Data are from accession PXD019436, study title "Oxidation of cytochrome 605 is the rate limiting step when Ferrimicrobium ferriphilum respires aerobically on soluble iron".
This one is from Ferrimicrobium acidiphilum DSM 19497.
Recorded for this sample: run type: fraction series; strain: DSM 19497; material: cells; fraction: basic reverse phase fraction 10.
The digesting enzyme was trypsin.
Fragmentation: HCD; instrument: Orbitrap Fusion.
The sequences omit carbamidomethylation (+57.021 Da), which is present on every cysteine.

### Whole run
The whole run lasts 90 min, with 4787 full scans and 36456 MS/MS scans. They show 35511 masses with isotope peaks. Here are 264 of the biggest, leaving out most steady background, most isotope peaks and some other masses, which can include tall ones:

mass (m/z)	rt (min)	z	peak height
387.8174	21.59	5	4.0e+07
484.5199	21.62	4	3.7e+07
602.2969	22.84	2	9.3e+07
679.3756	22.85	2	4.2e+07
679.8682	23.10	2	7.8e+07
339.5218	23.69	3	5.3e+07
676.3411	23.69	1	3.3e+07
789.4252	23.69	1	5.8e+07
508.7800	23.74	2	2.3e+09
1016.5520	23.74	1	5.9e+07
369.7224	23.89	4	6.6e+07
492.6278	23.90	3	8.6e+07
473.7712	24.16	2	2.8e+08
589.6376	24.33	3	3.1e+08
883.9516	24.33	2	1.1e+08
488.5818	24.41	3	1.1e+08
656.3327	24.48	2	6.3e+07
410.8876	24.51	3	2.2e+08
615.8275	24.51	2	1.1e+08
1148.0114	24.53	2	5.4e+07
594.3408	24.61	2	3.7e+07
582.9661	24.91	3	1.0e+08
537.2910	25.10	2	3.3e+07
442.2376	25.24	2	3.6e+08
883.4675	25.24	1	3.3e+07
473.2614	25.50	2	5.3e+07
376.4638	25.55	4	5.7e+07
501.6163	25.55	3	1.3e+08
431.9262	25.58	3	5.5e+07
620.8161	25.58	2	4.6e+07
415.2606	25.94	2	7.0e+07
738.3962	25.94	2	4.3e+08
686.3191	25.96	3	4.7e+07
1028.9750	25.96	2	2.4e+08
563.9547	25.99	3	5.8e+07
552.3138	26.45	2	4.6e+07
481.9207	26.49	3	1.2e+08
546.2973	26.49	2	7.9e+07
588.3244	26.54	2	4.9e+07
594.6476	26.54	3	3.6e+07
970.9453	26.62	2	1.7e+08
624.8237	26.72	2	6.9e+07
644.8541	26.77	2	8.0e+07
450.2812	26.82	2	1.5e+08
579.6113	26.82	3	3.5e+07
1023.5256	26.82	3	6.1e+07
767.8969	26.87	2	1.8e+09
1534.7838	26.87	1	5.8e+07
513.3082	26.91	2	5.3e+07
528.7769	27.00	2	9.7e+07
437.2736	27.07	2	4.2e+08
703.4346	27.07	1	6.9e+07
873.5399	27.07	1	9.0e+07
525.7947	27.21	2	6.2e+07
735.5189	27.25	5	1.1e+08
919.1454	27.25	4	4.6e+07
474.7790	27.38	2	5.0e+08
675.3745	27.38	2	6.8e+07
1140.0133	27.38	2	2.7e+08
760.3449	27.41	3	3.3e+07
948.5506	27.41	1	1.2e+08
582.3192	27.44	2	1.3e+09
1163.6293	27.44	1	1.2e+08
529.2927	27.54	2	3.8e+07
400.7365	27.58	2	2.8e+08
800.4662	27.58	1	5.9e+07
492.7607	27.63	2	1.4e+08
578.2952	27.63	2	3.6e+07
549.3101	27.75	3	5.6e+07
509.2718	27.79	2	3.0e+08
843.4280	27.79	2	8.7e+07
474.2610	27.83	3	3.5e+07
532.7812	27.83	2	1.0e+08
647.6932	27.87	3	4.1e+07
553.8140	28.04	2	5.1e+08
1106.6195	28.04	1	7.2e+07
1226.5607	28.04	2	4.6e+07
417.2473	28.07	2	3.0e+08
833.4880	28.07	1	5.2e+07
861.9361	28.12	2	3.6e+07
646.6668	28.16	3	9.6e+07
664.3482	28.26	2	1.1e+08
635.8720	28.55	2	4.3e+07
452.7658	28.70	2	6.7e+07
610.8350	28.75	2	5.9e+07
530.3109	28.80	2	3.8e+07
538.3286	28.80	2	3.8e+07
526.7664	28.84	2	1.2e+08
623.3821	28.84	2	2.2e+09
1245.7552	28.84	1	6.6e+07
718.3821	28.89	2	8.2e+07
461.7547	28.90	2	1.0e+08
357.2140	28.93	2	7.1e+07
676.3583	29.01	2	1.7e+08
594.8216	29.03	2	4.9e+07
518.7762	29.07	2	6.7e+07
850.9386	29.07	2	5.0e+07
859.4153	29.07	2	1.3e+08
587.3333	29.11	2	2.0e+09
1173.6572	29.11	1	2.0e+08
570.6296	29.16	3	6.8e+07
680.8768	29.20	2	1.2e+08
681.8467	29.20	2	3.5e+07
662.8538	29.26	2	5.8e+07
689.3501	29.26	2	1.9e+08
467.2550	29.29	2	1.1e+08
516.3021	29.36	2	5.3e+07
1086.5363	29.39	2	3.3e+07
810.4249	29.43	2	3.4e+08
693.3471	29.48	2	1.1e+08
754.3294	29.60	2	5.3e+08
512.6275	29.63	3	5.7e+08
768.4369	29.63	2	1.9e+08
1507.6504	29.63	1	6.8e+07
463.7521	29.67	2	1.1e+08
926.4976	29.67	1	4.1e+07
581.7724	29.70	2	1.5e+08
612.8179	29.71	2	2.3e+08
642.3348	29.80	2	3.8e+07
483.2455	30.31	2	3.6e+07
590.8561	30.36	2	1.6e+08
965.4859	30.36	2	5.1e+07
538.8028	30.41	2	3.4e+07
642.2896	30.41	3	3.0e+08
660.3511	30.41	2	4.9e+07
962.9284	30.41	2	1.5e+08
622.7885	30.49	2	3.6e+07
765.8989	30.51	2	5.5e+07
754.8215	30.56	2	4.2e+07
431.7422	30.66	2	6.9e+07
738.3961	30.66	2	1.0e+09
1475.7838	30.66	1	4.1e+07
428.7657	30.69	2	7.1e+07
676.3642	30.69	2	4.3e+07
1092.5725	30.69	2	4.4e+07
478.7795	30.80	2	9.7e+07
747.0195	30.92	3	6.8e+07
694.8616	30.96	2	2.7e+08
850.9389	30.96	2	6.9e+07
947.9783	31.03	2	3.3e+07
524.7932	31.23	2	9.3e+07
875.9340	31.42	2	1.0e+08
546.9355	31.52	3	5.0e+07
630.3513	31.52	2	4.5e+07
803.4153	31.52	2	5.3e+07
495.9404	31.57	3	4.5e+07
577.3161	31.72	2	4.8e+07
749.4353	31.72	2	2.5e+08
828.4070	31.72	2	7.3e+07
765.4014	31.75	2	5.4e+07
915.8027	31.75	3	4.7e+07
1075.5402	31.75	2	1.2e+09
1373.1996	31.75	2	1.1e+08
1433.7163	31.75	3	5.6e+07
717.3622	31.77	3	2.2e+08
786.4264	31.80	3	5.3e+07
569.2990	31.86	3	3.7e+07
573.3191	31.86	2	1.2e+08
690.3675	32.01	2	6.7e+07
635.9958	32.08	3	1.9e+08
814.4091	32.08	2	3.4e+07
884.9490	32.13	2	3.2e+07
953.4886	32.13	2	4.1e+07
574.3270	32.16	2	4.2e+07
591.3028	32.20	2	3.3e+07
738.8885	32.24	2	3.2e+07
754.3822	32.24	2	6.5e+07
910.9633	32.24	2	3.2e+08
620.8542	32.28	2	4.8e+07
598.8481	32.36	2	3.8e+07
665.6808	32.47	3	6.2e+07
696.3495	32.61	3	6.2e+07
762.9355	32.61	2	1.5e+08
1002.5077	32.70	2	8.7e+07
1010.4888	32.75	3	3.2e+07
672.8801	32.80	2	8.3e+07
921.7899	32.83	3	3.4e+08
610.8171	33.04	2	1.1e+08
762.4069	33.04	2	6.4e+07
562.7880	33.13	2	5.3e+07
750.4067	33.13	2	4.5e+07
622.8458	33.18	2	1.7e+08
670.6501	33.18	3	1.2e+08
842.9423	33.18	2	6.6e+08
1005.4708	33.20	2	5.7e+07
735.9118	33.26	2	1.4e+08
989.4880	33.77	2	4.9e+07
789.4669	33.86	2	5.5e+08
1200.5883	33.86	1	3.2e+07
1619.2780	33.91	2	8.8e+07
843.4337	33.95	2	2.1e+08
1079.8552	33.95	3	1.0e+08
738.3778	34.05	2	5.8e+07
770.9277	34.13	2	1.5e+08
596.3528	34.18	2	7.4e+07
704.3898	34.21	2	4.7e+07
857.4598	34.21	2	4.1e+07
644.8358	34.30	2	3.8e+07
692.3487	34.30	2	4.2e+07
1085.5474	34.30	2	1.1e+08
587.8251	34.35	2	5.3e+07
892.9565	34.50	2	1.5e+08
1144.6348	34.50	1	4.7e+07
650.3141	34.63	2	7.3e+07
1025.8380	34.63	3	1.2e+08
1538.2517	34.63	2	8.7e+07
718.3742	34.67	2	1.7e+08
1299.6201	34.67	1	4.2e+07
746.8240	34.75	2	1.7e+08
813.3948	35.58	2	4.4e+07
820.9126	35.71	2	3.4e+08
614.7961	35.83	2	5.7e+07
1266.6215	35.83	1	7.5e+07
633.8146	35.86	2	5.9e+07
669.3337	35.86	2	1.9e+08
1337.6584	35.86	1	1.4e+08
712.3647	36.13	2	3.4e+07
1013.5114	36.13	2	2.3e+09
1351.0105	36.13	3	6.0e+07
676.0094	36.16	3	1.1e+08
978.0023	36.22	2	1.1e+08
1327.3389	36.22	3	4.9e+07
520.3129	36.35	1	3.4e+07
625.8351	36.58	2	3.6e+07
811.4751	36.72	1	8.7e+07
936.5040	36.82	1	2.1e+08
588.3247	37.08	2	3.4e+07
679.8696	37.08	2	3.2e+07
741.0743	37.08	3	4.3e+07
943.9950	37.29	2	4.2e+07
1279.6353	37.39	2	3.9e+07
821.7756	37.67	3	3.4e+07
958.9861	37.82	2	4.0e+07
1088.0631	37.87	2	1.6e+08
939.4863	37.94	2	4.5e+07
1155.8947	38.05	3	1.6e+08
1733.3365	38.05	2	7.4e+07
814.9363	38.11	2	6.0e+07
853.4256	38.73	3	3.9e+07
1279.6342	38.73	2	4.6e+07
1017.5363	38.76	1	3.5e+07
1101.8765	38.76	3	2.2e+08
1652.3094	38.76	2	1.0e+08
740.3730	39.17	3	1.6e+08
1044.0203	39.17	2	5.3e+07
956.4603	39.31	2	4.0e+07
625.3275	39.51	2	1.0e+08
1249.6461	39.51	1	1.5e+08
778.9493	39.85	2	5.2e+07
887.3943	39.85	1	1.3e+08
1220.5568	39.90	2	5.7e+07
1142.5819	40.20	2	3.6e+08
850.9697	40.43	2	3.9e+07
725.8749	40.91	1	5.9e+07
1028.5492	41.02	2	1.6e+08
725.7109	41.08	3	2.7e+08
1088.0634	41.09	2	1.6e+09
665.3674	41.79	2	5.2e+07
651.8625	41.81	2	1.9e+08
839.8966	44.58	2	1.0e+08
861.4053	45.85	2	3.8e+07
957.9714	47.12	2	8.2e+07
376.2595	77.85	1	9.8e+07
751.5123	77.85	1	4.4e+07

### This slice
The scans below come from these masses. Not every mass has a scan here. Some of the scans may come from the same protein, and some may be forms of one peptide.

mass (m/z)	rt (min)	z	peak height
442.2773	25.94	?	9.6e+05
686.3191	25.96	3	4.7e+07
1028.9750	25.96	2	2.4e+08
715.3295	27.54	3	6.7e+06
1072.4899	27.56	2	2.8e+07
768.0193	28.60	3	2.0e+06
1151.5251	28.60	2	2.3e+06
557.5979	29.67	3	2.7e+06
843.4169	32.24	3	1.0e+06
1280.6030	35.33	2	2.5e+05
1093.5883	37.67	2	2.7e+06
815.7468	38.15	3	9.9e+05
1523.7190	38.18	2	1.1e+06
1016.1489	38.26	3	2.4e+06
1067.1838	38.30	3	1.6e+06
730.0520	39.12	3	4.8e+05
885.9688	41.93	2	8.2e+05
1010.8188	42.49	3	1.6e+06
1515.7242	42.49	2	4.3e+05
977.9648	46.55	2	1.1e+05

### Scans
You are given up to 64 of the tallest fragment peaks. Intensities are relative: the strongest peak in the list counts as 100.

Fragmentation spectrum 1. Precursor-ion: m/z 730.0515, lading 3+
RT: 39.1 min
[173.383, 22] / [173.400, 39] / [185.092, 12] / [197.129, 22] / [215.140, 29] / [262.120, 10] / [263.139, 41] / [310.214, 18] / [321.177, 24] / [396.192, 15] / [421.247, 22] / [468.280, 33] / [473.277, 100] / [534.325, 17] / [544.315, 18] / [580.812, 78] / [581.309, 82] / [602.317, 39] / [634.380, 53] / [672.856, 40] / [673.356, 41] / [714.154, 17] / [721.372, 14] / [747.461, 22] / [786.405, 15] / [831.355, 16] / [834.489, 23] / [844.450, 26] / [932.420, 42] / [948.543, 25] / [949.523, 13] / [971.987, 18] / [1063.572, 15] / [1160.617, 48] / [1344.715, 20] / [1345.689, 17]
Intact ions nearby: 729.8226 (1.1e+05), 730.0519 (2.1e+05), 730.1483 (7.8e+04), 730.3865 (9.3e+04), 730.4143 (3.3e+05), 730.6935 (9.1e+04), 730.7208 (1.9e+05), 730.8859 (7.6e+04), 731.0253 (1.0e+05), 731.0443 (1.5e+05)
Explained peaks:
- 321.18: y3 +SSK
- 634.38: y6 +SLI
- 747.46: y7 +I
- 834.49: y8 +S
- 948.54: y9 +N
- 1063.57: y10 +D
- 1160.62: y11 +P
- 580.81: y11++
- 1344.72: y13 +PS
- 672.86: y13++
- 844.45: b7
- 421.25: b4-H2O
- 534.33: b5-H2O
- 215.14: a2
- 185.09: PS internal
- 197.13: PV internal
- 310.21: LPV internal
- 473.28: PVIY internal
- 602.32: PVIYQ[Deamidated] internal
- 581.31: y11++ 13C
- 673.36: y13++ 13C
Top hit: Q[Deamidated]LPVIYQ[Deamidated]PSPDNSISLISSK (confidence 80%)

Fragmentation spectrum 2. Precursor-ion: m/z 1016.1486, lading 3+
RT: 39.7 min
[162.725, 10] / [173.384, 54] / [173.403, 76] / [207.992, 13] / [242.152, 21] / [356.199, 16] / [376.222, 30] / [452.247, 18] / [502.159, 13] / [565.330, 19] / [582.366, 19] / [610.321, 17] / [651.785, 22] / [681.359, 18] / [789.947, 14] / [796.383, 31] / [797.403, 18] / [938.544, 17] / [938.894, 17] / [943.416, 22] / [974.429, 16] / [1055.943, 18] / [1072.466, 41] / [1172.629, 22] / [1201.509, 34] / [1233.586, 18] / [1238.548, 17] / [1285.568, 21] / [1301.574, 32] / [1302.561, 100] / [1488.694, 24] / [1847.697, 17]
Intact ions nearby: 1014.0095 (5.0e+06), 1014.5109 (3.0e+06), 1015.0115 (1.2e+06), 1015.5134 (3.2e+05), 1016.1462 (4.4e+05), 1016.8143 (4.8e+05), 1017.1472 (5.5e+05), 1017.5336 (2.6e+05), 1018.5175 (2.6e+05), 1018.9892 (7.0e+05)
Explained peaks:
- 376.22: y4
- 610.32: y6 +YA
- 681.36: y7 +A
- 796.38: y8 +D
- 943.42: y9 +M[Oxidation]
- 1072.47: y10 +E
- 1201.51: y11 +Q[Deamidated]
- 1302.56: y12 +T
- 651.79: y12++
- 242.15: b3 +GLA
- 582.37: b6 +LNL
- 938.54: b9 +NLQ[Deamidated]
- 1172.63: b11 +YA
- 452.25: b5-NH3
- 565.33: b6-NH3
Top hit: GLALNLNLQ[Deamidated]YANGNTSVTQ[Deamidated]EM[Oxidation]DAYASAAK (confidence 50%); else GLALNLN[Deamidated]LQYANGNTSVTQ[Deamidated]EM[Oxidation]DAYASAAK (confidence 25%); else GLALNLNLQYAN[Deamidated]GNTSVTQ[Deamidated]EM[Oxidation]DAYASAAK (confidence 5%)
The site of the modification is ambiguous.

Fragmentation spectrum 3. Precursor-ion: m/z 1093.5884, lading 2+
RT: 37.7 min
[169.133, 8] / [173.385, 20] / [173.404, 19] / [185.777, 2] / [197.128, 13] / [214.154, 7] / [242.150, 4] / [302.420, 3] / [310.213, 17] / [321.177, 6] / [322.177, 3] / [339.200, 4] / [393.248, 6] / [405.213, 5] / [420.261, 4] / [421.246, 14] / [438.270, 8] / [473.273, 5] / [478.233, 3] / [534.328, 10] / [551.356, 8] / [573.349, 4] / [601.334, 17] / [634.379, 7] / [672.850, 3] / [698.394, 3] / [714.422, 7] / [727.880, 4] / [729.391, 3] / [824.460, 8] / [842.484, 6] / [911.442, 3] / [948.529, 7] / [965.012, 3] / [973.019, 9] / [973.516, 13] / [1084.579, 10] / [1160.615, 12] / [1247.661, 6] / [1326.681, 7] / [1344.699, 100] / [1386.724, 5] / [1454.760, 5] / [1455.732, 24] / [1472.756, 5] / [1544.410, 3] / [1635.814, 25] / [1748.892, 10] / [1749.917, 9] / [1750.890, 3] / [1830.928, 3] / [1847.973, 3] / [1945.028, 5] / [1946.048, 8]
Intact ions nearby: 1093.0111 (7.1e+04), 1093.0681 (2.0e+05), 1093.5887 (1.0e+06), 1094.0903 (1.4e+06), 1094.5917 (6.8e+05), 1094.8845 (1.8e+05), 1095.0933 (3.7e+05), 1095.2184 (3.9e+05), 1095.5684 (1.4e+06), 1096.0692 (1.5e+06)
Explained peaks:
- 321.18: y3 +SSK
- 634.38: y6 +SLI
- 948.53: y9 +NSI
- 1160.62: y11 +PD
- 1247.66: y12 +S
- 1344.70: y13 +P
- 672.85: y13++
- 1472.76: y14 +Q
- 1635.81: y15 +Y
- 1748.89: y16 +I
- 1847.97: y17 +V
- 1945.03: y18 +P
- 973.02: y18++
- 242.15: b2 +QL
- 339.20: b3 +P
- 438.27: b4 +V
- 551.36: b5 +I
- 714.42: b6 +Y
- 842.48: b7 +Q
- 1326.68: y13-H2O
- 1454.76: y14-H2O
- 1455.73: y14-NH3
- 727.88: y14-H2O++
- 1830.93: y17-NH3
- 322.18: b3-NH3
- 420.26: b4-H2O
- 421.25: b4-NH3
- 534.33: b5-NH3
- 824.46: b7-H2O
- 214.15: a2
- 1084.58: precursor-H2O++
- 169.13: PV-CO internal
- 197.13: PV internal
- 310.21: LPV internal
- 405.21: IYQ internal
- 473.27: PVIY internal
- 601.33: PVIYQ internal
- 973.52: y18++ 13C
- 1946.05: y18 13C
Top hit: QLPVIYQPSPDNSISLISSK (confidence 99%)

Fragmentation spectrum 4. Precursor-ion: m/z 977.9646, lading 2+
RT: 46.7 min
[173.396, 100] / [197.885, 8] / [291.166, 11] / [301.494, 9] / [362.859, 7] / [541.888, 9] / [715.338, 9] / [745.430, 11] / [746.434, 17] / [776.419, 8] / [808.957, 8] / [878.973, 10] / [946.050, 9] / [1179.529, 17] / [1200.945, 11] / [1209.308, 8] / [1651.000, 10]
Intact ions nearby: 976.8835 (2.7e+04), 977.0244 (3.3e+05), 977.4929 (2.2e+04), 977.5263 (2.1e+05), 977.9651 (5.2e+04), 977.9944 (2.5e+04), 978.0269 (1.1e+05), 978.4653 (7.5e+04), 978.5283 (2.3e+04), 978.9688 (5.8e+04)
Explained peaks: no assignments
Top hit: none found

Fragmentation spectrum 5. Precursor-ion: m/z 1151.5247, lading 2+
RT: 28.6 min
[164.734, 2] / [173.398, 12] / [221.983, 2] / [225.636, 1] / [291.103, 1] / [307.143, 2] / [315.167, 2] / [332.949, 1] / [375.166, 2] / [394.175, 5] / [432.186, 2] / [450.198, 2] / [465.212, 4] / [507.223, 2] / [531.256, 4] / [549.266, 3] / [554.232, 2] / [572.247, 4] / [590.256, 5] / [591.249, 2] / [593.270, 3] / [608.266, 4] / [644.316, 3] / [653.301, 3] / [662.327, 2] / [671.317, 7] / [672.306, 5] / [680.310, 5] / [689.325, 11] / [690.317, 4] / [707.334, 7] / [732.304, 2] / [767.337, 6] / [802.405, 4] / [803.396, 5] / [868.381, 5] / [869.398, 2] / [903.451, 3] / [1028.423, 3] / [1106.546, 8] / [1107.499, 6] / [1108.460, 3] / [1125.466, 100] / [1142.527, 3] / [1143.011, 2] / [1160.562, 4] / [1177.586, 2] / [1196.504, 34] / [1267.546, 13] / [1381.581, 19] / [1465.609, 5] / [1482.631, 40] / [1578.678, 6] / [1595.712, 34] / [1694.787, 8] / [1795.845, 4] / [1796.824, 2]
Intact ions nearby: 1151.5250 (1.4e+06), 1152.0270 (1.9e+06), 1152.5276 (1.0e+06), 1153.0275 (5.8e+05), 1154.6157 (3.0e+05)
Explained peaks:
- 307.14: y2 +CK
- 394.18: y3 +S
- 465.21: y4 +A
- 593.27: y5 +Q
- 680.31: y6 +S
- 767.34: y7 +S
- 868.38: y8 +T
- 1028.42: y9 +C
- 1125.47: y10 +P
- 1196.50: y11 +A
- 1267.55: y12 +A
- 1381.58: y13 +N
- 1482.63: y14 +T
- 1595.71: y15 +I
- 1694.79: y16 +V
- 1795.85: y17 +T
- 507.22: b5
- 608.27: b6 +T
- 707.33: b7 +V
- 1106.55: b11
- 1177.59: b12 +A
- 1465.61: y14-NH3
- 1578.68: y15-NH3
- 375.17: b4-H2O
- 590.26: b6-H2O
- 689.33: b7-H2O
- 690.32: b7-NH3
- 802.41: b8-H2O
- 803.40: b8-NH3
- 903.45: b9-H2O
- 1160.56: b12-NH3
- 1142.53: precursor-H2O++
- 1143.01: precursor-NH3++
- 315.17: NTV internal
- 450.20: SFNT internal
Top hit: SASFNTVITNAAPCTSSQASCK (confidence 99%)

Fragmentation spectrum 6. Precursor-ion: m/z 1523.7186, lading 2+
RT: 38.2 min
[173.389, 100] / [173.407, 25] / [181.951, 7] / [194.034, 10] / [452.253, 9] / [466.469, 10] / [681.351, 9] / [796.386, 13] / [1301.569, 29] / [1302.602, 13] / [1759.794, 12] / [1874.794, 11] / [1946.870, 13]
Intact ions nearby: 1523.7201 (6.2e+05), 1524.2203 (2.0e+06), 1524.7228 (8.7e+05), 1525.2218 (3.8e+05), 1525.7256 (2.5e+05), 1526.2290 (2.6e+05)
Explained peaks:
- 681.35: y7
- 796.39: y8 +D
- 1301.57: y12
- 1759.79: y17
- 1874.79: y18 +N[Deamidated]
- 452.25: b5-NH3
Top hit: GLALNLNLQ[Deamidated]YAN[Deamidated]GNTSVTQEM[Oxidation]DAYASAAK (confidence 20%); else GLALNLN[Deamidated]LQYAN[Deamidated]GNTSVTQEM[Oxidation]DAYASAAK (confidence 20%); else GLALN[Deamidated]LNLQYAN[Deamidated]GNTSVTQEM[Oxidation]DAYASAAK (confidence 15%)
The site of the modification is ambiguous.

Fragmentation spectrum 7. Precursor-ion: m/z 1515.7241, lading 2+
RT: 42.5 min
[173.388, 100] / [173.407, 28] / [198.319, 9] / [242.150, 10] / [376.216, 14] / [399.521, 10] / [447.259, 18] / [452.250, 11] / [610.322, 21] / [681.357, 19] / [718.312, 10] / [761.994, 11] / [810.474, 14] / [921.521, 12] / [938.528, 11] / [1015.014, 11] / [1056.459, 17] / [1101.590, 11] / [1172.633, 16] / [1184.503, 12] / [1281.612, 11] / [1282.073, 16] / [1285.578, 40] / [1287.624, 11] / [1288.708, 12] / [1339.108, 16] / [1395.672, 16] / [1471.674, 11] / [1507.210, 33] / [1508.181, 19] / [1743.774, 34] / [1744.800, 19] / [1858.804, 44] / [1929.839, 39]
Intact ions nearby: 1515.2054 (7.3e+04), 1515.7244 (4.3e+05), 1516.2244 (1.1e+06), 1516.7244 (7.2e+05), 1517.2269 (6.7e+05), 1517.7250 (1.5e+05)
Explained peaks:
- 376.22: y4
- 447.26: y5 +A
- 610.32: y6 +Y
- 681.36: y7 +A
- 1056.46: y10 +EMD
- 1184.50: y11 +Q
- 1285.58: y12 +T
- 1471.67: y14 +SV
- 1743.77: y17 +GNT
- 1858.80: y18 +N[Deamidated]
- 1929.84: y19 +A
- 242.15: b3 +GLA
- 810.47: b8
- 938.53: b9 +Q
- 1101.59: b10 +Y
- 1172.63: b11 +A
- 452.25: b5-H2O
- 921.52: b9-NH3
- 1507.21: precursor-NH3++
Top hit: GLALN[Deamidated]LNLQYAN[Deamidated]GNTSVTQEMDAYASAAK (confidence 45%); else GLALNLN[Deamidated]LQYAN[Deamidated]GNTSVTQEMDAYASAAK (confidence 45%)
The site of the modification is ambiguous.

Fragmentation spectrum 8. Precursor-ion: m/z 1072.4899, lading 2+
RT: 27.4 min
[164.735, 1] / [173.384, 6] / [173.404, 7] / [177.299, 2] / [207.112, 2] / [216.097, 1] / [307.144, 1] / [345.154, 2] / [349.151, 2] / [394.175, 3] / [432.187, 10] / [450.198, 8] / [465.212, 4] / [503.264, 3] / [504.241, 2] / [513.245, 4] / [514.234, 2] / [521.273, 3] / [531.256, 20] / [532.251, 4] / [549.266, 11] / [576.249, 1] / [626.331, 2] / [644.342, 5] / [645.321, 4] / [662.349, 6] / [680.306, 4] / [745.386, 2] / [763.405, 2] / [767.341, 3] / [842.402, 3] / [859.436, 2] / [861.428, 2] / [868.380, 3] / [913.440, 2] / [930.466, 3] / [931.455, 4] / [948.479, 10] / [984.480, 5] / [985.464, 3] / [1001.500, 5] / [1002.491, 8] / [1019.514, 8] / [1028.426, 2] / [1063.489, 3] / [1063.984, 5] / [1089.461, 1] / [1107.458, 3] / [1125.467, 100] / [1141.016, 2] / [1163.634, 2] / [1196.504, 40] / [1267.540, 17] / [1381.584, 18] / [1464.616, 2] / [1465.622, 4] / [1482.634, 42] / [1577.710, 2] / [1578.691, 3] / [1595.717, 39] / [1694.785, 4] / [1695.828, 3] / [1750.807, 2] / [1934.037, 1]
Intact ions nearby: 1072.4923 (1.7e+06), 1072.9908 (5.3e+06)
Against scan 5, the neutral mass is about 158.07 Da lighter. Recurring here: that scan's y8, y10, y11, y12, y13, y14, y15 and y16. Shifted by that mass: scan 5's b5 to 349.15 (b3 here), b6 to 450.20 (b4 here), b7 to 549.27 (b5 here), b11 to 948.48 (b9 here), b12 to 1019.51 (b10 here).
Explained peaks:
- 307.14: y2 +CK
- 394.18: y3 +S
- 465.21: y4 +A
- 680.31: y6 +SQ
- 767.34: y7 +S
- 868.38: y8 +T
- 1125.47: y10 +PC
- 1196.50: y11 +A
- 1267.54: y12 +A
- 1381.58: y13 +N
- 1482.63: y14 +T
- 1595.72: y15 +I
- 1694.79: y16 +V
- 349.15: b3 +SFN
- 450.20: b4 +T
- 549.27: b5 +V
- 662.35: b6 +I
- 763.41: b7 +T
- 948.48: b9 +NA
- 1019.51: b10 +A
- 1750.81: b17
- 576.25: y5-NH3
- 1107.46: y10-H2O
- 1464.62: y14-H2O
- 1577.71: y15-H2O
- 1578.69: y15-NH3
- 432.19: b4-H2O
- 531.26: b5-H2O
- 644.34: b6-H2O
- 645.32: b6-NH3
- 745.39: b7-H2O
- 859.44: b8-H2O
- 930.47: b9-H2O
- 931.46: b9-NH3
- 1001.50: b10-H2O
- 1002.49: b10-NH3
- 207.11: a2
- 521.27: a5
- 1063.49: precursor-H2O++
- 1063.98: precursor-NH3++
- 216.10: NT internal
Top hit: SFNTVITNAAPCTSSQASCK (confidence 99%)

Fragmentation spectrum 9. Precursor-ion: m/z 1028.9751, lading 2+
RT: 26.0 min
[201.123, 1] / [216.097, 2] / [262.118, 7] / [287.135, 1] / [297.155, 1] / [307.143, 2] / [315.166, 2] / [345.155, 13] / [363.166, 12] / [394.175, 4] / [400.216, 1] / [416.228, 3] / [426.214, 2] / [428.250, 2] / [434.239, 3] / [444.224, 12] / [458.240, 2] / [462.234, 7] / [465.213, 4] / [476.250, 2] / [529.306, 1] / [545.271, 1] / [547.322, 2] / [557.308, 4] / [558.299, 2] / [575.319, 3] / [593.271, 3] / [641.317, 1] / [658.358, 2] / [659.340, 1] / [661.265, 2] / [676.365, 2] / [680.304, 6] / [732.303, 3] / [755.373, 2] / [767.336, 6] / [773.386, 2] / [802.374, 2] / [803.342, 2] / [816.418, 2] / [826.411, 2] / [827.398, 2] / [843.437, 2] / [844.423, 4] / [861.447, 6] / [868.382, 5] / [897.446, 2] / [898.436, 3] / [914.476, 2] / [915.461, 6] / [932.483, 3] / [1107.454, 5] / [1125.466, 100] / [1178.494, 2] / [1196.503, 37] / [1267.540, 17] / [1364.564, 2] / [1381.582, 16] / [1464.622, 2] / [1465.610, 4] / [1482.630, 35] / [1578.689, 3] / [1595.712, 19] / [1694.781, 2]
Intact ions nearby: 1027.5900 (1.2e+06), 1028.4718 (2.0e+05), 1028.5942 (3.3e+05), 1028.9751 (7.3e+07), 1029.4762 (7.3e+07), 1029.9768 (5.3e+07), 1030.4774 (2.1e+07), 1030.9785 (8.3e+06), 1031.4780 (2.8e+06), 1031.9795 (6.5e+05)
Relative to scan 8, this peptide measures about 87.03 Da lighter. Shared peaks include that scan's y8, y10, y11, y12, y13, y14, y15 and y16. Moved by the same mass: scan 8's b3 to 262.12 (b2 here), b4 to 363.17 (b3 here), b5 to 462.23 (b4 here), b6 to 575.32 (b5 here), b7 to 676.37 (b6 here).
Explained peaks:
- 307.14: y2 +CK
- 394.18: y3 +S
- 465.21: y4 +A
- 593.27: y5 +Q
- 680.30: y6 +S
- 767.34: y7 +S
- 868.38: y8 +T
- 1125.47: y10 +PC
- 1196.50: y11 +A
- 1267.54: y12 +A
- 1381.58: y13 +N
- 1482.63: y14 +T
- 1595.71: y15 +I
- 1694.78: y16 +V
- 262.12: b2 +FN
- 363.17: b3 +T
- 462.23: b4 +V
- 575.32: b5 +I
- 676.37: b6 +T
- 861.45: b8 +NA
- 932.48: b9 +A
- 1107.45: y10-H2O
- 1178.49: y11-H2O
- 1364.56: y13-NH3
- 1464.62: y14-H2O
- 1465.61: y14-NH3
- 1578.69: y15-NH3
- 345.16: b3-H2O
- 444.22: b4-H2O
- 557.31: b5-H2O
- 658.36: b6-H2O
- 659.34: b6-NH3
- 773.39: b7-NH3
- 843.44: b8-H2O
- 844.42: b8-NH3
- 914.48: b9-H2O
- 915.46: b9-NH3
- 434.24: a4
- 547.32: a5
- 201.12: TV internal
- 216.10: NT internal
- 287.14: TNA internal
- 297.16: NTV-H2O internal
- 315.17: NTV internal
- 400.22: ITNA internal
- 428.25: NTVI internal
- 661.27: PCTSSQ internal
Top hit: FNTVITNAAPCTSSQASCK (confidence 99%)

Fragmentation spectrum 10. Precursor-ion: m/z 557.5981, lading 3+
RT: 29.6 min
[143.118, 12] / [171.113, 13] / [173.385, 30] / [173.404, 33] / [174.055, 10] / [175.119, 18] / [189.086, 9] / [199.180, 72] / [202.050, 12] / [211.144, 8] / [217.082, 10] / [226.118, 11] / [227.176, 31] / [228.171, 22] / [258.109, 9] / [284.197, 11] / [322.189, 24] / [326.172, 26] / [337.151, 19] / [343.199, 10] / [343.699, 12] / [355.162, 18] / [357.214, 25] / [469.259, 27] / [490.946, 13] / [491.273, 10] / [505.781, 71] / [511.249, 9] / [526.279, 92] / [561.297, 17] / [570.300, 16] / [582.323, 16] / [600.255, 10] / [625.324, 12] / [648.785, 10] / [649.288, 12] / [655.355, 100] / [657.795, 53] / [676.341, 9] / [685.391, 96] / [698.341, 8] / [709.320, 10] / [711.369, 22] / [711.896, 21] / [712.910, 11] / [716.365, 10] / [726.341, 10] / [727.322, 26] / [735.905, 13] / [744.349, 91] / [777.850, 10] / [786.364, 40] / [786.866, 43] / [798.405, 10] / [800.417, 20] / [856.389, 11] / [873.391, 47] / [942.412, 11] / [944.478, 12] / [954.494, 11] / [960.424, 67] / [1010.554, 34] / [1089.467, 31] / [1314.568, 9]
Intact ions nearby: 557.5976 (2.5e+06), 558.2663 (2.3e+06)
Explained peaks: no assignments
Top hit: none found

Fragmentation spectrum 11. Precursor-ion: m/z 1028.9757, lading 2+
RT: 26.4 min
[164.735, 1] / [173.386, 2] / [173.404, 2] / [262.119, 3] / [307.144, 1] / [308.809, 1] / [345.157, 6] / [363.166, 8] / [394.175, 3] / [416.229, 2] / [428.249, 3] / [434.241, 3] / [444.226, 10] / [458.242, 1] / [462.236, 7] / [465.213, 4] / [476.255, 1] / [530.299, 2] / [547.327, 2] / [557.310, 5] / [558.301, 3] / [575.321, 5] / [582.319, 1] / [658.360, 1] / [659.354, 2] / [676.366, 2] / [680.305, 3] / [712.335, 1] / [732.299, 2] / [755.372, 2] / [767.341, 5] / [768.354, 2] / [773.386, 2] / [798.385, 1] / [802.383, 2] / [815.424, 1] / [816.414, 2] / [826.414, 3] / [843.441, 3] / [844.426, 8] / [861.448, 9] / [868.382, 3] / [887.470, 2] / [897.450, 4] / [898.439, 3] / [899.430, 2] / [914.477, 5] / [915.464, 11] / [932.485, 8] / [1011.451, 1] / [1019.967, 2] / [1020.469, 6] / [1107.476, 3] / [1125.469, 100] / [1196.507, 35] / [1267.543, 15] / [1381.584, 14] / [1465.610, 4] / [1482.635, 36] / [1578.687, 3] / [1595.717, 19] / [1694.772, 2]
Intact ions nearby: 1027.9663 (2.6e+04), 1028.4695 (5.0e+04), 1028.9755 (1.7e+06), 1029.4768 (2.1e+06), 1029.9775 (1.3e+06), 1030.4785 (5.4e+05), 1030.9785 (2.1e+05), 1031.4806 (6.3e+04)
The same precursor as scan 9 and at about the same time. Recurring here: that scan's y8, y10, y11, y12, y13, y14, y15 and y16.
Explained peaks:
- 307.14: y2 +CK
- 394.18: y3 +S
- 465.21: y4 +A
- 680.31: y6 +SQ
- 767.34: y7 +S
- 868.38: y8 +T
- 1125.47: y10 +PC
- 1196.51: y11 +A
- 1267.54: y12 +A
- 1381.58: y13 +N
- 1482.64: y14 +T
- 1595.72: y15 +I
- 1694.77: y16 +V
- 262.12: b2 +FN
- 363.17: b3 +T
- 462.24: b4 +V
- 575.32: b5 +I
- 676.37: b6 +T
- 861.45: b8 +NA
- 932.49: b9 +A
- 1465.61: y14-NH3
- 1578.69: y15-NH3
- 345.16: b3-H2O
- 444.23: b4-H2O
- 557.31: b5-H2O
- 658.36: b6-H2O
- 773.39: b7-NH3
- 843.44: b8-H2O
- 844.43: b8-NH3
- 914.48: b9-H2O
- 915.46: b9-NH3
- 434.24: a4
- 547.33: a5
- 1019.97: precursor-H2O++
- 1020.47: precursor-NH3++
- 428.25: NTVI internal
Top hit: FNTVITNAAPCTSSQASCK (confidence 99%)

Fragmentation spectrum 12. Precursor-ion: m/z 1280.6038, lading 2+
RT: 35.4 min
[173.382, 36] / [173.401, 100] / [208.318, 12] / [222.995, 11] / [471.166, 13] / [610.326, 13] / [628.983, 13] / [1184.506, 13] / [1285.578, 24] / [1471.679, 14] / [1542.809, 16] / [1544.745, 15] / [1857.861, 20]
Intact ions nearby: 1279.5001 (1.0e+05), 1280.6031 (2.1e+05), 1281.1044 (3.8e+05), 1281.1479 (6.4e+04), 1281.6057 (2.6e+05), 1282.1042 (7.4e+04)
Explained peaks:
- 610.33: y6
- 1184.51: y11
- 1285.58: y12 +T
- 1471.68: y14 +SV
- 1857.86: y18
Top hit: LNLQYANGNTSVTQEMDAYASAAK (confidence 60%)

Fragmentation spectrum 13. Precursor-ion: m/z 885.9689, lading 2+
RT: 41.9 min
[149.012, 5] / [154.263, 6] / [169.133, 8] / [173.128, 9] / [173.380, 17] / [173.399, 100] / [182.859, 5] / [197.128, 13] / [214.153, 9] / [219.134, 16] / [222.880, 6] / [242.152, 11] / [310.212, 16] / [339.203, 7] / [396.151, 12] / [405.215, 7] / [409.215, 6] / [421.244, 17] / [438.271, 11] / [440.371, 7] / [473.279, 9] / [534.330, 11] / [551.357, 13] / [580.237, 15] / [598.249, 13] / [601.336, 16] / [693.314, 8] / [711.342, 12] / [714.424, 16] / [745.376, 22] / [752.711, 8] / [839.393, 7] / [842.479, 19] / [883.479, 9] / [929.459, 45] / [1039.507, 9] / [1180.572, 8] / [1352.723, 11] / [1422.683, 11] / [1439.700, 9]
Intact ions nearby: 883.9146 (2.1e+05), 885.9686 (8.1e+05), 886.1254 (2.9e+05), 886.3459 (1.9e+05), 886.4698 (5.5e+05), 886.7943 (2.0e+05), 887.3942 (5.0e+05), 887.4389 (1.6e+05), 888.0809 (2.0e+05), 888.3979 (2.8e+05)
Against scan 3, this peptide measures about 415.24 Da lighter. Shared peaks include scan 3's b2, b3, b4, b5, b6 and b7. Moved by the same mass: that scan's y6 to 219.13 (y2 here), y11 to 745.38 (y7 here), y13 to 929.46 (y9 here).
Explained peaks:
- 219.13: y2 +SL
- 745.38: y7
- 929.46: y9 +PS
- 242.15: b2 +QL
- 339.20: b3 +P
- 438.27: b4 +V
- 551.36: b5 +I
- 714.42: b6 +Y
- 842.48: b7 +Q
- 1439.70: b13
- 1039.51: y10-H2O
- 421.24: b4-NH3
- 534.33: b5-NH3
- 1422.68: b13-NH3
- 214.15: a2
- 169.13: PV-CO internal
- 197.13: PV internal
- 310.21: LPV internal
- 405.22: IYQ internal
- 473.28: PVIY internal
- 598.25: PSPDNS internal
- 601.34: PVIYQ internal
Top hit: QLPVIYQPSPDNSISL (confidence 99%)

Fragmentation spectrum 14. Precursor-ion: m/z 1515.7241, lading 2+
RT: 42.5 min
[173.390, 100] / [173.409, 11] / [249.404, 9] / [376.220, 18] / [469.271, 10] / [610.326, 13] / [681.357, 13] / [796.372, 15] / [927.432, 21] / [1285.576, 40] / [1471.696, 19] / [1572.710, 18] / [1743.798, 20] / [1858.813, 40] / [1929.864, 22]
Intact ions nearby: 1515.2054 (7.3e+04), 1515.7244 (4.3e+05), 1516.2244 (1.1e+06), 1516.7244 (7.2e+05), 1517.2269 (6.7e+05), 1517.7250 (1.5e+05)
Explained peaks:
- 376.22: y4
- 610.33: y6 +YA
- 681.36: y7 +A
- 796.37: y8 +D
- 927.43: y9 +M
- 1285.58: y12 +TQE
- 1471.70: y14 +SV
- 1572.71: y15 +T
- 1743.80: y17 +GN
- 1858.81: y18 +N[Deamidated]
- 1929.86: y19 +A
- 469.27: b5
Top hit: GLALNLN[Deamidated]LQYAN[Deamidated]GNTSVTQEMDAYASAAK (confidence 35%); else GLALNLNLQ[Deamidated]YAN[Deamidated]GNTSVTQEMDAYASAAK (confidence 35%); else GLALN[Deamidated]LNLQYAN[Deamidated]GNTSVTQEMDAYASAAK (confidence 5%)
The site of the modification is ambiguous.

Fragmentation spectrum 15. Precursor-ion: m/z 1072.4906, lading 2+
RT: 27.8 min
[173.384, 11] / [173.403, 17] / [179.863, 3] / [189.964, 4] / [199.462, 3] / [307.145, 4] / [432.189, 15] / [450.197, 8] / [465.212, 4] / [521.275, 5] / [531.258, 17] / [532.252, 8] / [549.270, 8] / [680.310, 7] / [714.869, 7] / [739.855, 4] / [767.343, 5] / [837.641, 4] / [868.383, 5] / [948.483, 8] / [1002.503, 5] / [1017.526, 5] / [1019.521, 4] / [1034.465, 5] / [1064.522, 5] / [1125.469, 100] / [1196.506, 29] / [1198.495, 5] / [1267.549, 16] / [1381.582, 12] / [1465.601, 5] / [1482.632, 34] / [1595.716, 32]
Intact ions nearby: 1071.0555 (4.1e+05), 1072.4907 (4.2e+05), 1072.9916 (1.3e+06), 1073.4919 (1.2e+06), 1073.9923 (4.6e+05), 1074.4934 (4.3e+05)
The same precursor as scan 8 and at about the same time. Shared peaks include that scan's y7, y8, y10, y11, y12, y13, y14 and y15.
Explained peaks:
- 307.15: y2 +CK
- 465.21: y4 +AS
- 680.31: y6 +SQ
- 767.34: y7 +S
- 868.38: y8 +T
- 1125.47: y10 +PC
- 1196.51: y11 +A
- 1267.55: y12 +A
- 1381.58: y13 +N
- 1482.63: y14 +T
- 1595.72: y15 +I
- 450.20: b4
- 549.27: b5 +V
- 948.48: b9
- 1019.52: b10 +A
- 1465.60: y14-NH3
- 432.19: b4-H2O
- 531.26: b5-H2O
- 1002.50: b10-NH3
- 521.28: a5
Top hit: SFNTVITNAAPCTSSQASCK (confidence 99%)

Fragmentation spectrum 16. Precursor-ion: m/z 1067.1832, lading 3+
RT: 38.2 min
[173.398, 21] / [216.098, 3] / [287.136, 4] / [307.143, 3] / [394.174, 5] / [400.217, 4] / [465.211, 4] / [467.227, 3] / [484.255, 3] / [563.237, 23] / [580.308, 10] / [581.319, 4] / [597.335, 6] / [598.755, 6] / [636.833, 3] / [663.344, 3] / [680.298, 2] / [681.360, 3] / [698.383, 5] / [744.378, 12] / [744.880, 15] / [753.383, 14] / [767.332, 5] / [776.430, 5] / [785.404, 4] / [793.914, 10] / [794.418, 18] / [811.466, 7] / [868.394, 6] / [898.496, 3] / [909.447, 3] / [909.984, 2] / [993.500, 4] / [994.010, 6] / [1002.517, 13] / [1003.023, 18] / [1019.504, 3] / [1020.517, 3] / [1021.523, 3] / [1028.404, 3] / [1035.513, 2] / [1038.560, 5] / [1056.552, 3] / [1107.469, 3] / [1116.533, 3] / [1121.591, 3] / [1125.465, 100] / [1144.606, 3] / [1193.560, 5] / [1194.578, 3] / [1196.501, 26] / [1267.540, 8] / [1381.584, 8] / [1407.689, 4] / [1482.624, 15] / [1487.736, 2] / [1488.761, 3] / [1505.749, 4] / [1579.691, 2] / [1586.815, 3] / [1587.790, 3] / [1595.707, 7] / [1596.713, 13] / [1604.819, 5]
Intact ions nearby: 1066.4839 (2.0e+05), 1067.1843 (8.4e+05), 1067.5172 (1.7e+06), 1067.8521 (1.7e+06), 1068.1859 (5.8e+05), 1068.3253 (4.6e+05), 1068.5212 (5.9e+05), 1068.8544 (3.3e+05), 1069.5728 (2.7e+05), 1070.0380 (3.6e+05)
Against scan 5, this peptide measures about 897.49 Da heavier. Recurring here: scan 5's y8, y9, y10, y11, y12, y13, y14 and y15. Shifted by that mass: that scan's b6 to 1505.75 (b15 here), b7 to 1604.82 (b16 here).
Explained peaks:
- 307.14: y2 +CK
- 394.17: y3 +S
- 465.21: y4 +A
- 680.30: y6 +SQ
- 767.33: y7 +S
- 868.39: y8 +T
- 1028.40: y9 +C
- 1125.47: y10 +P
- 563.24: y10++
- 1196.50: y11 +A
- 598.76: y11++
- 1267.54: y12 +A
- 1381.58: y13 +N
- 1482.62: y14 +T
- 1595.71: y15 +I
- 484.26: b5
- 597.34: b6 +I
- 698.38: b7 +T
- 811.47: b8 +L
- 898.50: b9 +S
- 1056.55: b11 +SA
- 1505.75: b15
- 1604.82: b16 +V
- 1107.47: y10-H2O
- 467.23: b5-NH3
- 580.31: b6-NH3
- 681.36: b7-NH3
- 1038.56: b11-H2O
- 1487.74: b15-H2O
- 1586.82: b16-H2O
- 1587.79: b16-NH3
- 216.10: NT internal
- 287.14: TNA internal
- 400.22: ITNA internal
- 1596.71: y15 13C
Top hit: QAGINITLSSASFNTVITNAAPCTSSQASCK (confidence 99%)

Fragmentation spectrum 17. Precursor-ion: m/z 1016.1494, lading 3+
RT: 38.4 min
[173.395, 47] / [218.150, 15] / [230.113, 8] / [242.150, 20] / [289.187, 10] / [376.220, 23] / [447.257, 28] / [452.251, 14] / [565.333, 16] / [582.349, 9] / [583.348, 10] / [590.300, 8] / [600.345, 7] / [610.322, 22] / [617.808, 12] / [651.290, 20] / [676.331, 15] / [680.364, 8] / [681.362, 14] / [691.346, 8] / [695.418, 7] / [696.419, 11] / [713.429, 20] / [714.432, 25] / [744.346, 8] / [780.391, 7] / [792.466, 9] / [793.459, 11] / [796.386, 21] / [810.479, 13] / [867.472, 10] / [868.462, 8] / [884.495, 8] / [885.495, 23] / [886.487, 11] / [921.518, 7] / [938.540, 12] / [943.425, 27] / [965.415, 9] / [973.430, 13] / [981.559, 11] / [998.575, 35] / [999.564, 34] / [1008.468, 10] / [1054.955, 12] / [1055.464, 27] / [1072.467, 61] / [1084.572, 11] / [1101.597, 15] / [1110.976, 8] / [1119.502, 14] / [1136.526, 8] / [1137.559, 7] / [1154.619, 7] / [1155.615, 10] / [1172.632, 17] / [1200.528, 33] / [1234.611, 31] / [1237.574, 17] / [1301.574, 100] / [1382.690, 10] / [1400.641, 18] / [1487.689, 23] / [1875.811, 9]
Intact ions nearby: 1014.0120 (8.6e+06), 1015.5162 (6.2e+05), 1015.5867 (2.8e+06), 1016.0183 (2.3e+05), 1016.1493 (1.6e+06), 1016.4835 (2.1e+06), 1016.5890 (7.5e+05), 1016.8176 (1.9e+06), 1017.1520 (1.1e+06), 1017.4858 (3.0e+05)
Explained peaks:
- 218.15: y2 +AK
- 289.19: y3 +A
- 376.22: y4 +S
- 447.26: y5 +A
- 610.32: y6 +Y
- 681.36: y7 +A
- 796.39: y8 +D
- 943.43: y9 +M[Oxidation]
- 1072.47: y10 +E
- 1200.53: y11 +Q
- 1301.57: y12 +T
- 651.29: y12++
- 1400.64: y13 +V
- 1487.69: y14 +S
- 744.35: y14++
- 973.43: y19++
- 1054.96: y20++ +Y
- 242.15: b3 +GLA
- 583.35: b6 +LN[Deamidated]L
- 810.48: b8 +NL
- 938.54: b9 +Q
- 1101.60: b10 +Y
- 1172.63: b11 +A
- 1008.47: y10-CH4SO
- 1136.53: y11-CH4SO
- 1237.57: y12-CH4SO
- 452.25: b5-H2O
- 565.33: b6-H2O
- 680.36: b7-NH3
- 792.47: b8-H2O
- 793.46: b8-NH3
- 921.52: b9-NH3
- 1084.57: b10-NH3
- 1154.62: b11-H2O
- 1155.62: b11-NH3
- 230.11: TQ internal
- 1055.46: y20++ 13C
Top hit: GLALN[Deamidated]LNLQYAN[Deamidated]GNTSVTQEM[Oxidation]DAYASAAK (confidence 75%); else GLALN[Deamidated]LNLQYANGN[Deamidated]TSVTQEM[Oxidation]DAYASAAK (confidence 20%)
The site of the modification is ambiguous.

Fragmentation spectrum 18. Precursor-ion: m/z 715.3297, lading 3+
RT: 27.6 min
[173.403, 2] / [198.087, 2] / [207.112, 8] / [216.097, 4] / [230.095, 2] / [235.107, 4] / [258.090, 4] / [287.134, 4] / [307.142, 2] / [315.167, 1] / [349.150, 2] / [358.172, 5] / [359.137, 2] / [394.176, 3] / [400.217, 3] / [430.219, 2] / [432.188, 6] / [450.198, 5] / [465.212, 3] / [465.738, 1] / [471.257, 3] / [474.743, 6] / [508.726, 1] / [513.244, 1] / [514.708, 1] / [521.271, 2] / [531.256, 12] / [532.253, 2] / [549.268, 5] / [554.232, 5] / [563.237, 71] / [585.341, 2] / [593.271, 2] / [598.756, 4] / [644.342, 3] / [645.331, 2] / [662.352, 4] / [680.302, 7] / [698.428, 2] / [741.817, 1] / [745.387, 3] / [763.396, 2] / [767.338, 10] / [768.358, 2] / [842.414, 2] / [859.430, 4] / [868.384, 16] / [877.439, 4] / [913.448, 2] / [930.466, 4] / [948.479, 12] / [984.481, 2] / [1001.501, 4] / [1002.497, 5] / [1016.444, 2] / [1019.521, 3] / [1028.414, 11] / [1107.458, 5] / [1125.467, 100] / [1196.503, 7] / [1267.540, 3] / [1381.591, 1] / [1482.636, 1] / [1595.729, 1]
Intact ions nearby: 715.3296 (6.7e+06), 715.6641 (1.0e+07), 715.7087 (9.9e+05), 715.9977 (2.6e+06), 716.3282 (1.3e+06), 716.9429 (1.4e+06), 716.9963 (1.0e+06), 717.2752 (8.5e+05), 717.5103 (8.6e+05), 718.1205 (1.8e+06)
The same neutral mass as scan 15, at another charge and at about the same time. The peaks in common include scan 15's y7, y8, y10, y11, y12, y13, y14 and y15.
Explained peaks:
- 307.14: y2 +CK
- 394.18: y3 +S
- 465.21: y4 +A
- 593.27: y5 +Q
- 680.30: y6 +S
- 767.34: y7 +S
- 868.38: y8 +T
- 1028.41: y9 +C
- 514.71: y9++
- 1125.47: y10 +P
- 563.24: y10++
- 1196.50: y11 +A
- 598.76: y11++
- 1267.54: y12 +A
- 1381.59: y13 +N
- 1482.64: y14 +T
- 741.82: y14++
- 1595.73: y15 +I
- 235.11: b2 +SF
- 349.15: b3 +N
- 450.20: b4 +T
- 549.27: b5 +V
- 662.35: b6 +I
- 763.40: b7 +T
- 877.44: b8 +N
- 948.48: b9 +A
- 1019.52: b10 +A
- 1107.46: y10-H2O
- 554.23: y10-H2O++
- 432.19: b4-H2O
- 531.26: b5-H2O
- 644.34: b6-H2O
- 645.33: b6-NH3
- 745.39: b7-H2O
- 859.43: b8-H2O
- 930.47: b9-H2O
- 1001.50: b10-H2O
- 1002.50: b10-NH3
- 207.11: a2
- 521.27: a5
- 198.09: NT-H2O internal
- 216.10: NT internal
- 230.10: PC-CO internal
- 258.09: PC internal
- 287.13: TNA internal
- 315.17: NTV internal
- 358.17: TNAA internal
- 359.14: PCT internal
- 400.22: ITNA internal
Top hit: SFNTVITNAAPCTSSQASCK (confidence 99%)

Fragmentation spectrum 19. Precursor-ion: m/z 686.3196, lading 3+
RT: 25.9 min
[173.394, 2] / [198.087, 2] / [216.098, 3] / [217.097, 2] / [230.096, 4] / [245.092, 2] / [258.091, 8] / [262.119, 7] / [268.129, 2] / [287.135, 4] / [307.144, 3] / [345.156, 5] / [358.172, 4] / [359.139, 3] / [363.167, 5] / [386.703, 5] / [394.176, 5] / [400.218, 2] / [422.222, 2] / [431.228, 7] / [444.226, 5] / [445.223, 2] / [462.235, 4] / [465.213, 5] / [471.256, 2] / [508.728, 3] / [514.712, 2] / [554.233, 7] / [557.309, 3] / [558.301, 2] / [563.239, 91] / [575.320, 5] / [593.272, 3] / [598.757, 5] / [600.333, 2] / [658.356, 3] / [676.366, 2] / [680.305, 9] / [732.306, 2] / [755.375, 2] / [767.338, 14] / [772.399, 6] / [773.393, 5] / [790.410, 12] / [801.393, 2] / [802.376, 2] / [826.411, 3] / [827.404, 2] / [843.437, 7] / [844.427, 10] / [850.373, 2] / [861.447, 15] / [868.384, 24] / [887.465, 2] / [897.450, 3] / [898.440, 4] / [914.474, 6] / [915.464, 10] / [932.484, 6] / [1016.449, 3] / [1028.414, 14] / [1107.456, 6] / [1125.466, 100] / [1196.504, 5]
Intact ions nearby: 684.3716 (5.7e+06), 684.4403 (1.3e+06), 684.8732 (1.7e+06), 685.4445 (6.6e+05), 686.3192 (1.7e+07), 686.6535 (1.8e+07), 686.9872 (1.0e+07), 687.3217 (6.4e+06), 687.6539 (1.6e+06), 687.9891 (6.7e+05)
The same neutral mass as scan 11, at another charge and at about the same time. Shared peaks include scan 11's y2, y3, y4, y6, y7, y8, y10 and y11.
Explained peaks:
- 307.14: y2 +CK
- 394.18: y3 +S
- 465.21: y4 +A
- 593.27: y5 +Q
- 680.31: y6 +S
- 767.34: y7 +S
- 868.38: y8 +T
- 1028.41: y9 +C
- 514.71: y9++
- 1125.47: y10 +P
- 563.24: y10++
- 1196.50: y11 +A
- 598.76: y11++
- 262.12: b2 +FN
- 363.17: b3 +T
- 462.24: b4 +V
- 575.32: b5 +I
- 676.37: b6 +T
- 790.41: b7 +N
- 861.45: b8 +A
- 932.48: b9 +A
- 850.37: y8-H2O
- 1107.46: y10-H2O
- 554.23: y10-H2O++
- 245.09: b2-NH3
- 345.16: b3-H2O
- 444.23: b4-H2O
- 557.31: b5-H2O
- 658.36: b6-H2O
- 772.40: b7-H2O
- 843.44: b8-H2O
- 844.43: b8-NH3
- 914.47: b9-H2O
- 915.46: b9-NH3
- 198.09: NT-H2O internal
- 216.10: NT internal
- 230.10: PC-CO internal
- 258.09: PC internal
- 287.14: TNA internal
- 358.17: TNAA internal
- 359.14: PCT internal
- 400.22: ITNA internal
Top hit: FNTVITNAAPCTSSQASCK (confidence 99%)

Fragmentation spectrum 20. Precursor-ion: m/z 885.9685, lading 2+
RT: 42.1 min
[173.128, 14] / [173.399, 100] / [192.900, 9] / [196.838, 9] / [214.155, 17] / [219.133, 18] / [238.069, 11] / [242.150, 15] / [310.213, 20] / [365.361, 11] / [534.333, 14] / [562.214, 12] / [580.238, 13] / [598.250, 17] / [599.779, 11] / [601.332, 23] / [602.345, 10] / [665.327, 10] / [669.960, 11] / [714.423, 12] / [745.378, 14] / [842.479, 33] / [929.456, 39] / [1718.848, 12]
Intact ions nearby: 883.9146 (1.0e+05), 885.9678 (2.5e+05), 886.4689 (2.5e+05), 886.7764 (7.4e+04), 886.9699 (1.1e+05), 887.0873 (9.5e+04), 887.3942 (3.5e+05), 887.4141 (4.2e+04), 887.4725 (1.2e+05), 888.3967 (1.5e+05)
Same precursor as scan 13 and at about the same time. The peaks in common include that scan's b2, b6, b7, y2, y7 and y9.
Explained peaks:
- 219.13: y2 +SL
- 745.38: y7
- 929.46: y9 +PS
- 242.15: b2 +QL
- 714.42: b6
- 842.48: b7 +Q
- 534.33: b5-NH3
- 214.16: a2
- 310.21: LPV internal
- 598.25: PSPDNS internal
- 601.33: PVIYQ internal
Top hit: QLPVIYQPSPDNSISL (confidence 90%)

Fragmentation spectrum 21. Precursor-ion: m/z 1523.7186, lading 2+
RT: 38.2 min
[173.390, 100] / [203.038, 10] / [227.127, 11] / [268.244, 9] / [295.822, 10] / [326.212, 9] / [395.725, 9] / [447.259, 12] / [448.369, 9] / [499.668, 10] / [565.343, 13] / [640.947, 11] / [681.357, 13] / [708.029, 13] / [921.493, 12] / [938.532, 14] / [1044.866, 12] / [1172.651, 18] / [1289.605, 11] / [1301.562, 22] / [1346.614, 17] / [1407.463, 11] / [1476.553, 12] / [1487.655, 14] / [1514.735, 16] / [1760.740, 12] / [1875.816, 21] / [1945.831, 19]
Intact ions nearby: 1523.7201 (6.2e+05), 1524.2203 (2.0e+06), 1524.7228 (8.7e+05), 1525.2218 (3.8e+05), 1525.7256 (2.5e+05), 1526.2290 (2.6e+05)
Explained peaks:
- 447.26: y5
- 681.36: y7 +AY
- 1301.56: y12
- 1487.66: y14 +SV
- 1945.83: y19
- 1289.61: y24++
- 1346.61: y25++ +N
- 938.53: b9
- 1172.65: b11 +YA
- 565.34: b6-NH3
- 921.49: b9-NH3
- 1514.74: precursor-H2O++
Top hit: GLALNLNLQ[Deamidated]YAN[Deamidated]GNTSVTQEM[Oxidation]DAYASAAK (confidence 30%); else GLALNLN[Deamidated]LQYAN[Deamidated]GNTSVTQEM[Oxidation]DAYASAAK (confidence 20%); else GLALN[Deamidated]LNLQYAN[Deamidated]GNTSVTQEM[Oxidation]DAYASAAK (confidence 15%); else GLALNLNLQ[Deamidated]YANGN[Deamidated]TSVTQEM[Oxidation]DAYASAAK (confidence 10%)
The site of the modification is ambiguous.

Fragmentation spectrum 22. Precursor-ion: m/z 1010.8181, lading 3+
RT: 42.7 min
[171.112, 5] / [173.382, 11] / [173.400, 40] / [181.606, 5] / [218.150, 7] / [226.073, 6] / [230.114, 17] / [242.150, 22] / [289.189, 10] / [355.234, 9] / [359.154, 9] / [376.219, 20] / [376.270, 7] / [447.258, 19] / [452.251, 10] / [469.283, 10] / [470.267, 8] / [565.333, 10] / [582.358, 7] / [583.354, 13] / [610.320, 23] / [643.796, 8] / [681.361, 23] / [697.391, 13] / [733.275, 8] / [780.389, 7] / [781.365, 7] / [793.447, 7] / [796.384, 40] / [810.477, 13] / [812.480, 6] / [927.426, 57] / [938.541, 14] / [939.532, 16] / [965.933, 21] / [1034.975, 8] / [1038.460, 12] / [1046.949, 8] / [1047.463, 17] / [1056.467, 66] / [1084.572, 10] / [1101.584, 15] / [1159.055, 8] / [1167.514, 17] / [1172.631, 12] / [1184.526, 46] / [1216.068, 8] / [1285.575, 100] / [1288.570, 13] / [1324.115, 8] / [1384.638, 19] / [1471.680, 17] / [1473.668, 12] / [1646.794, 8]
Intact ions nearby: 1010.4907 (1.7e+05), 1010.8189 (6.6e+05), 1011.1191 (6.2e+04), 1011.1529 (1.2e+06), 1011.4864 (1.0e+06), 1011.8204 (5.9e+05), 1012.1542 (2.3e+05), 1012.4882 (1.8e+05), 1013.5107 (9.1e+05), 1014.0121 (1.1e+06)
Explained peaks:
- 218.15: y2 +AK
- 289.19: y3 +A
- 376.22: y4 +S
- 447.26: y5 +A
- 610.32: y6 +Y
- 681.36: y7 +A
- 796.38: y8 +D
- 927.43: y9 +M
- 1056.47: y10 +E
- 1184.53: y11 +Q
- 1285.58: y12 +T
- 1384.64: y13 +V
- 1471.68: y14 +S
- 1046.95: y20++
- 1167.51: y22++ +LQ
- 171.11: b2 +GL
- 242.15: b3 +A
- 355.23: b4 +L
- 470.27: b5 +N[Deamidated]
- 583.35: b6 +L
- 697.39: b7 +N
- 810.48: b8 +L
- 938.54: b9 +Q
- 1101.58: b10 +Y
- 1172.63: b11 +A
- 1646.79: b16
- 1038.46: y10-H2O
- 452.25: b5-H2O
- 565.33: b6-H2O
- 793.45: b8-NH3
- 1084.57: b10-NH3
- 230.11: TQ internal
- 359.15: TQE internal
Top hit: GLALN[Deamidated]LNLQYAN[Deamidated]GNTSVTQEMDAYASAAK (confidence 55%); else GLALNLN[Deamidated]LQYAN[Deamidated]GNTSVTQEMDAYASAAK (confidence 30%); else GLALN[Deamidated]LNLQYANGN[Deamidated]TSVTQEMDAYASAAK (confidence 5%)
The site of the modification is ambiguous.

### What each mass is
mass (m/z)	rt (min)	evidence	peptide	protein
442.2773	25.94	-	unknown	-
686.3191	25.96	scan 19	FNTVITNAAPCTSSQASCK	oppA
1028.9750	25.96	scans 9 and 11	FNTVITNAAPCTSSQASCK	oppA
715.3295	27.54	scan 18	SFNTVITNAAPCTSSQASCK	oppA
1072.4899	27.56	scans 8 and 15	SFNTVITNAAPCTSSQASCK	oppA
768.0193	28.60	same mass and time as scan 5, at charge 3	SASFNTVITNAAPCTSSQASCK	oppA
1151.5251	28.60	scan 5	SASFNTVITNAAPCTSSQASCK	oppA
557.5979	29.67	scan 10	unknown	-
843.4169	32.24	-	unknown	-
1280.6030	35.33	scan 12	LNLQYANGNTSVTQEMDAYASAAK (uncertain)	oppA, if the peptide is right
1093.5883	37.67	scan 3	QLPVIYQPSPDNSISLISSK	oppA
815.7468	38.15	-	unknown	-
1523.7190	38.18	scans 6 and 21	GLALNLNLQ[Deamidated]YAN[Deamidated]GNTSVTQEM[Oxidation]DAYASAAK (only a guess)	oppA, if the peptide is right
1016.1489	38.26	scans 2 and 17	GLALN[Deamidated]LNLQYAN[Deamidated]GNTSVTQEM[Oxidation]DAYASAAK (site uncertain)	oppA
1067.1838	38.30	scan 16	QAGINITLSSASFNTVITNAAPCTSSQASCK	oppA
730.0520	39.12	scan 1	Q[Deamidated]LPVIYQ[Deamidated]PSPDNSISLISSK (uncertain)	oppA, if the peptide is right
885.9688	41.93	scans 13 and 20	QLPVIYQPSPDNSISL	oppA
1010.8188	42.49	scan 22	GLALN[Deamidated]LNLQYAN[Deamidated]GNTSVTQEMDAYASAAK (site uncertain)	oppA
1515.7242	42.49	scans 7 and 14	GLALN[Deamidated]LNLQYAN[Deamidated]GNTSVTQEMDAYASAAK (site uncertain)	oppA
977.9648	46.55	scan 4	unknown	-

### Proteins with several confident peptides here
- Scans 3, 5, 7, 8, 9, 11, 13, 15, 16, 17, 18, 19, 20 and 22: 7 peptides of Periplasmic oligopeptide-binding protein (oppA, A0A0D8FXN5). These scans cover residues 460-519 and 586-605 of its 626 residues. Scans 1, 2, 6, 12, 14 and 21 may belong here too.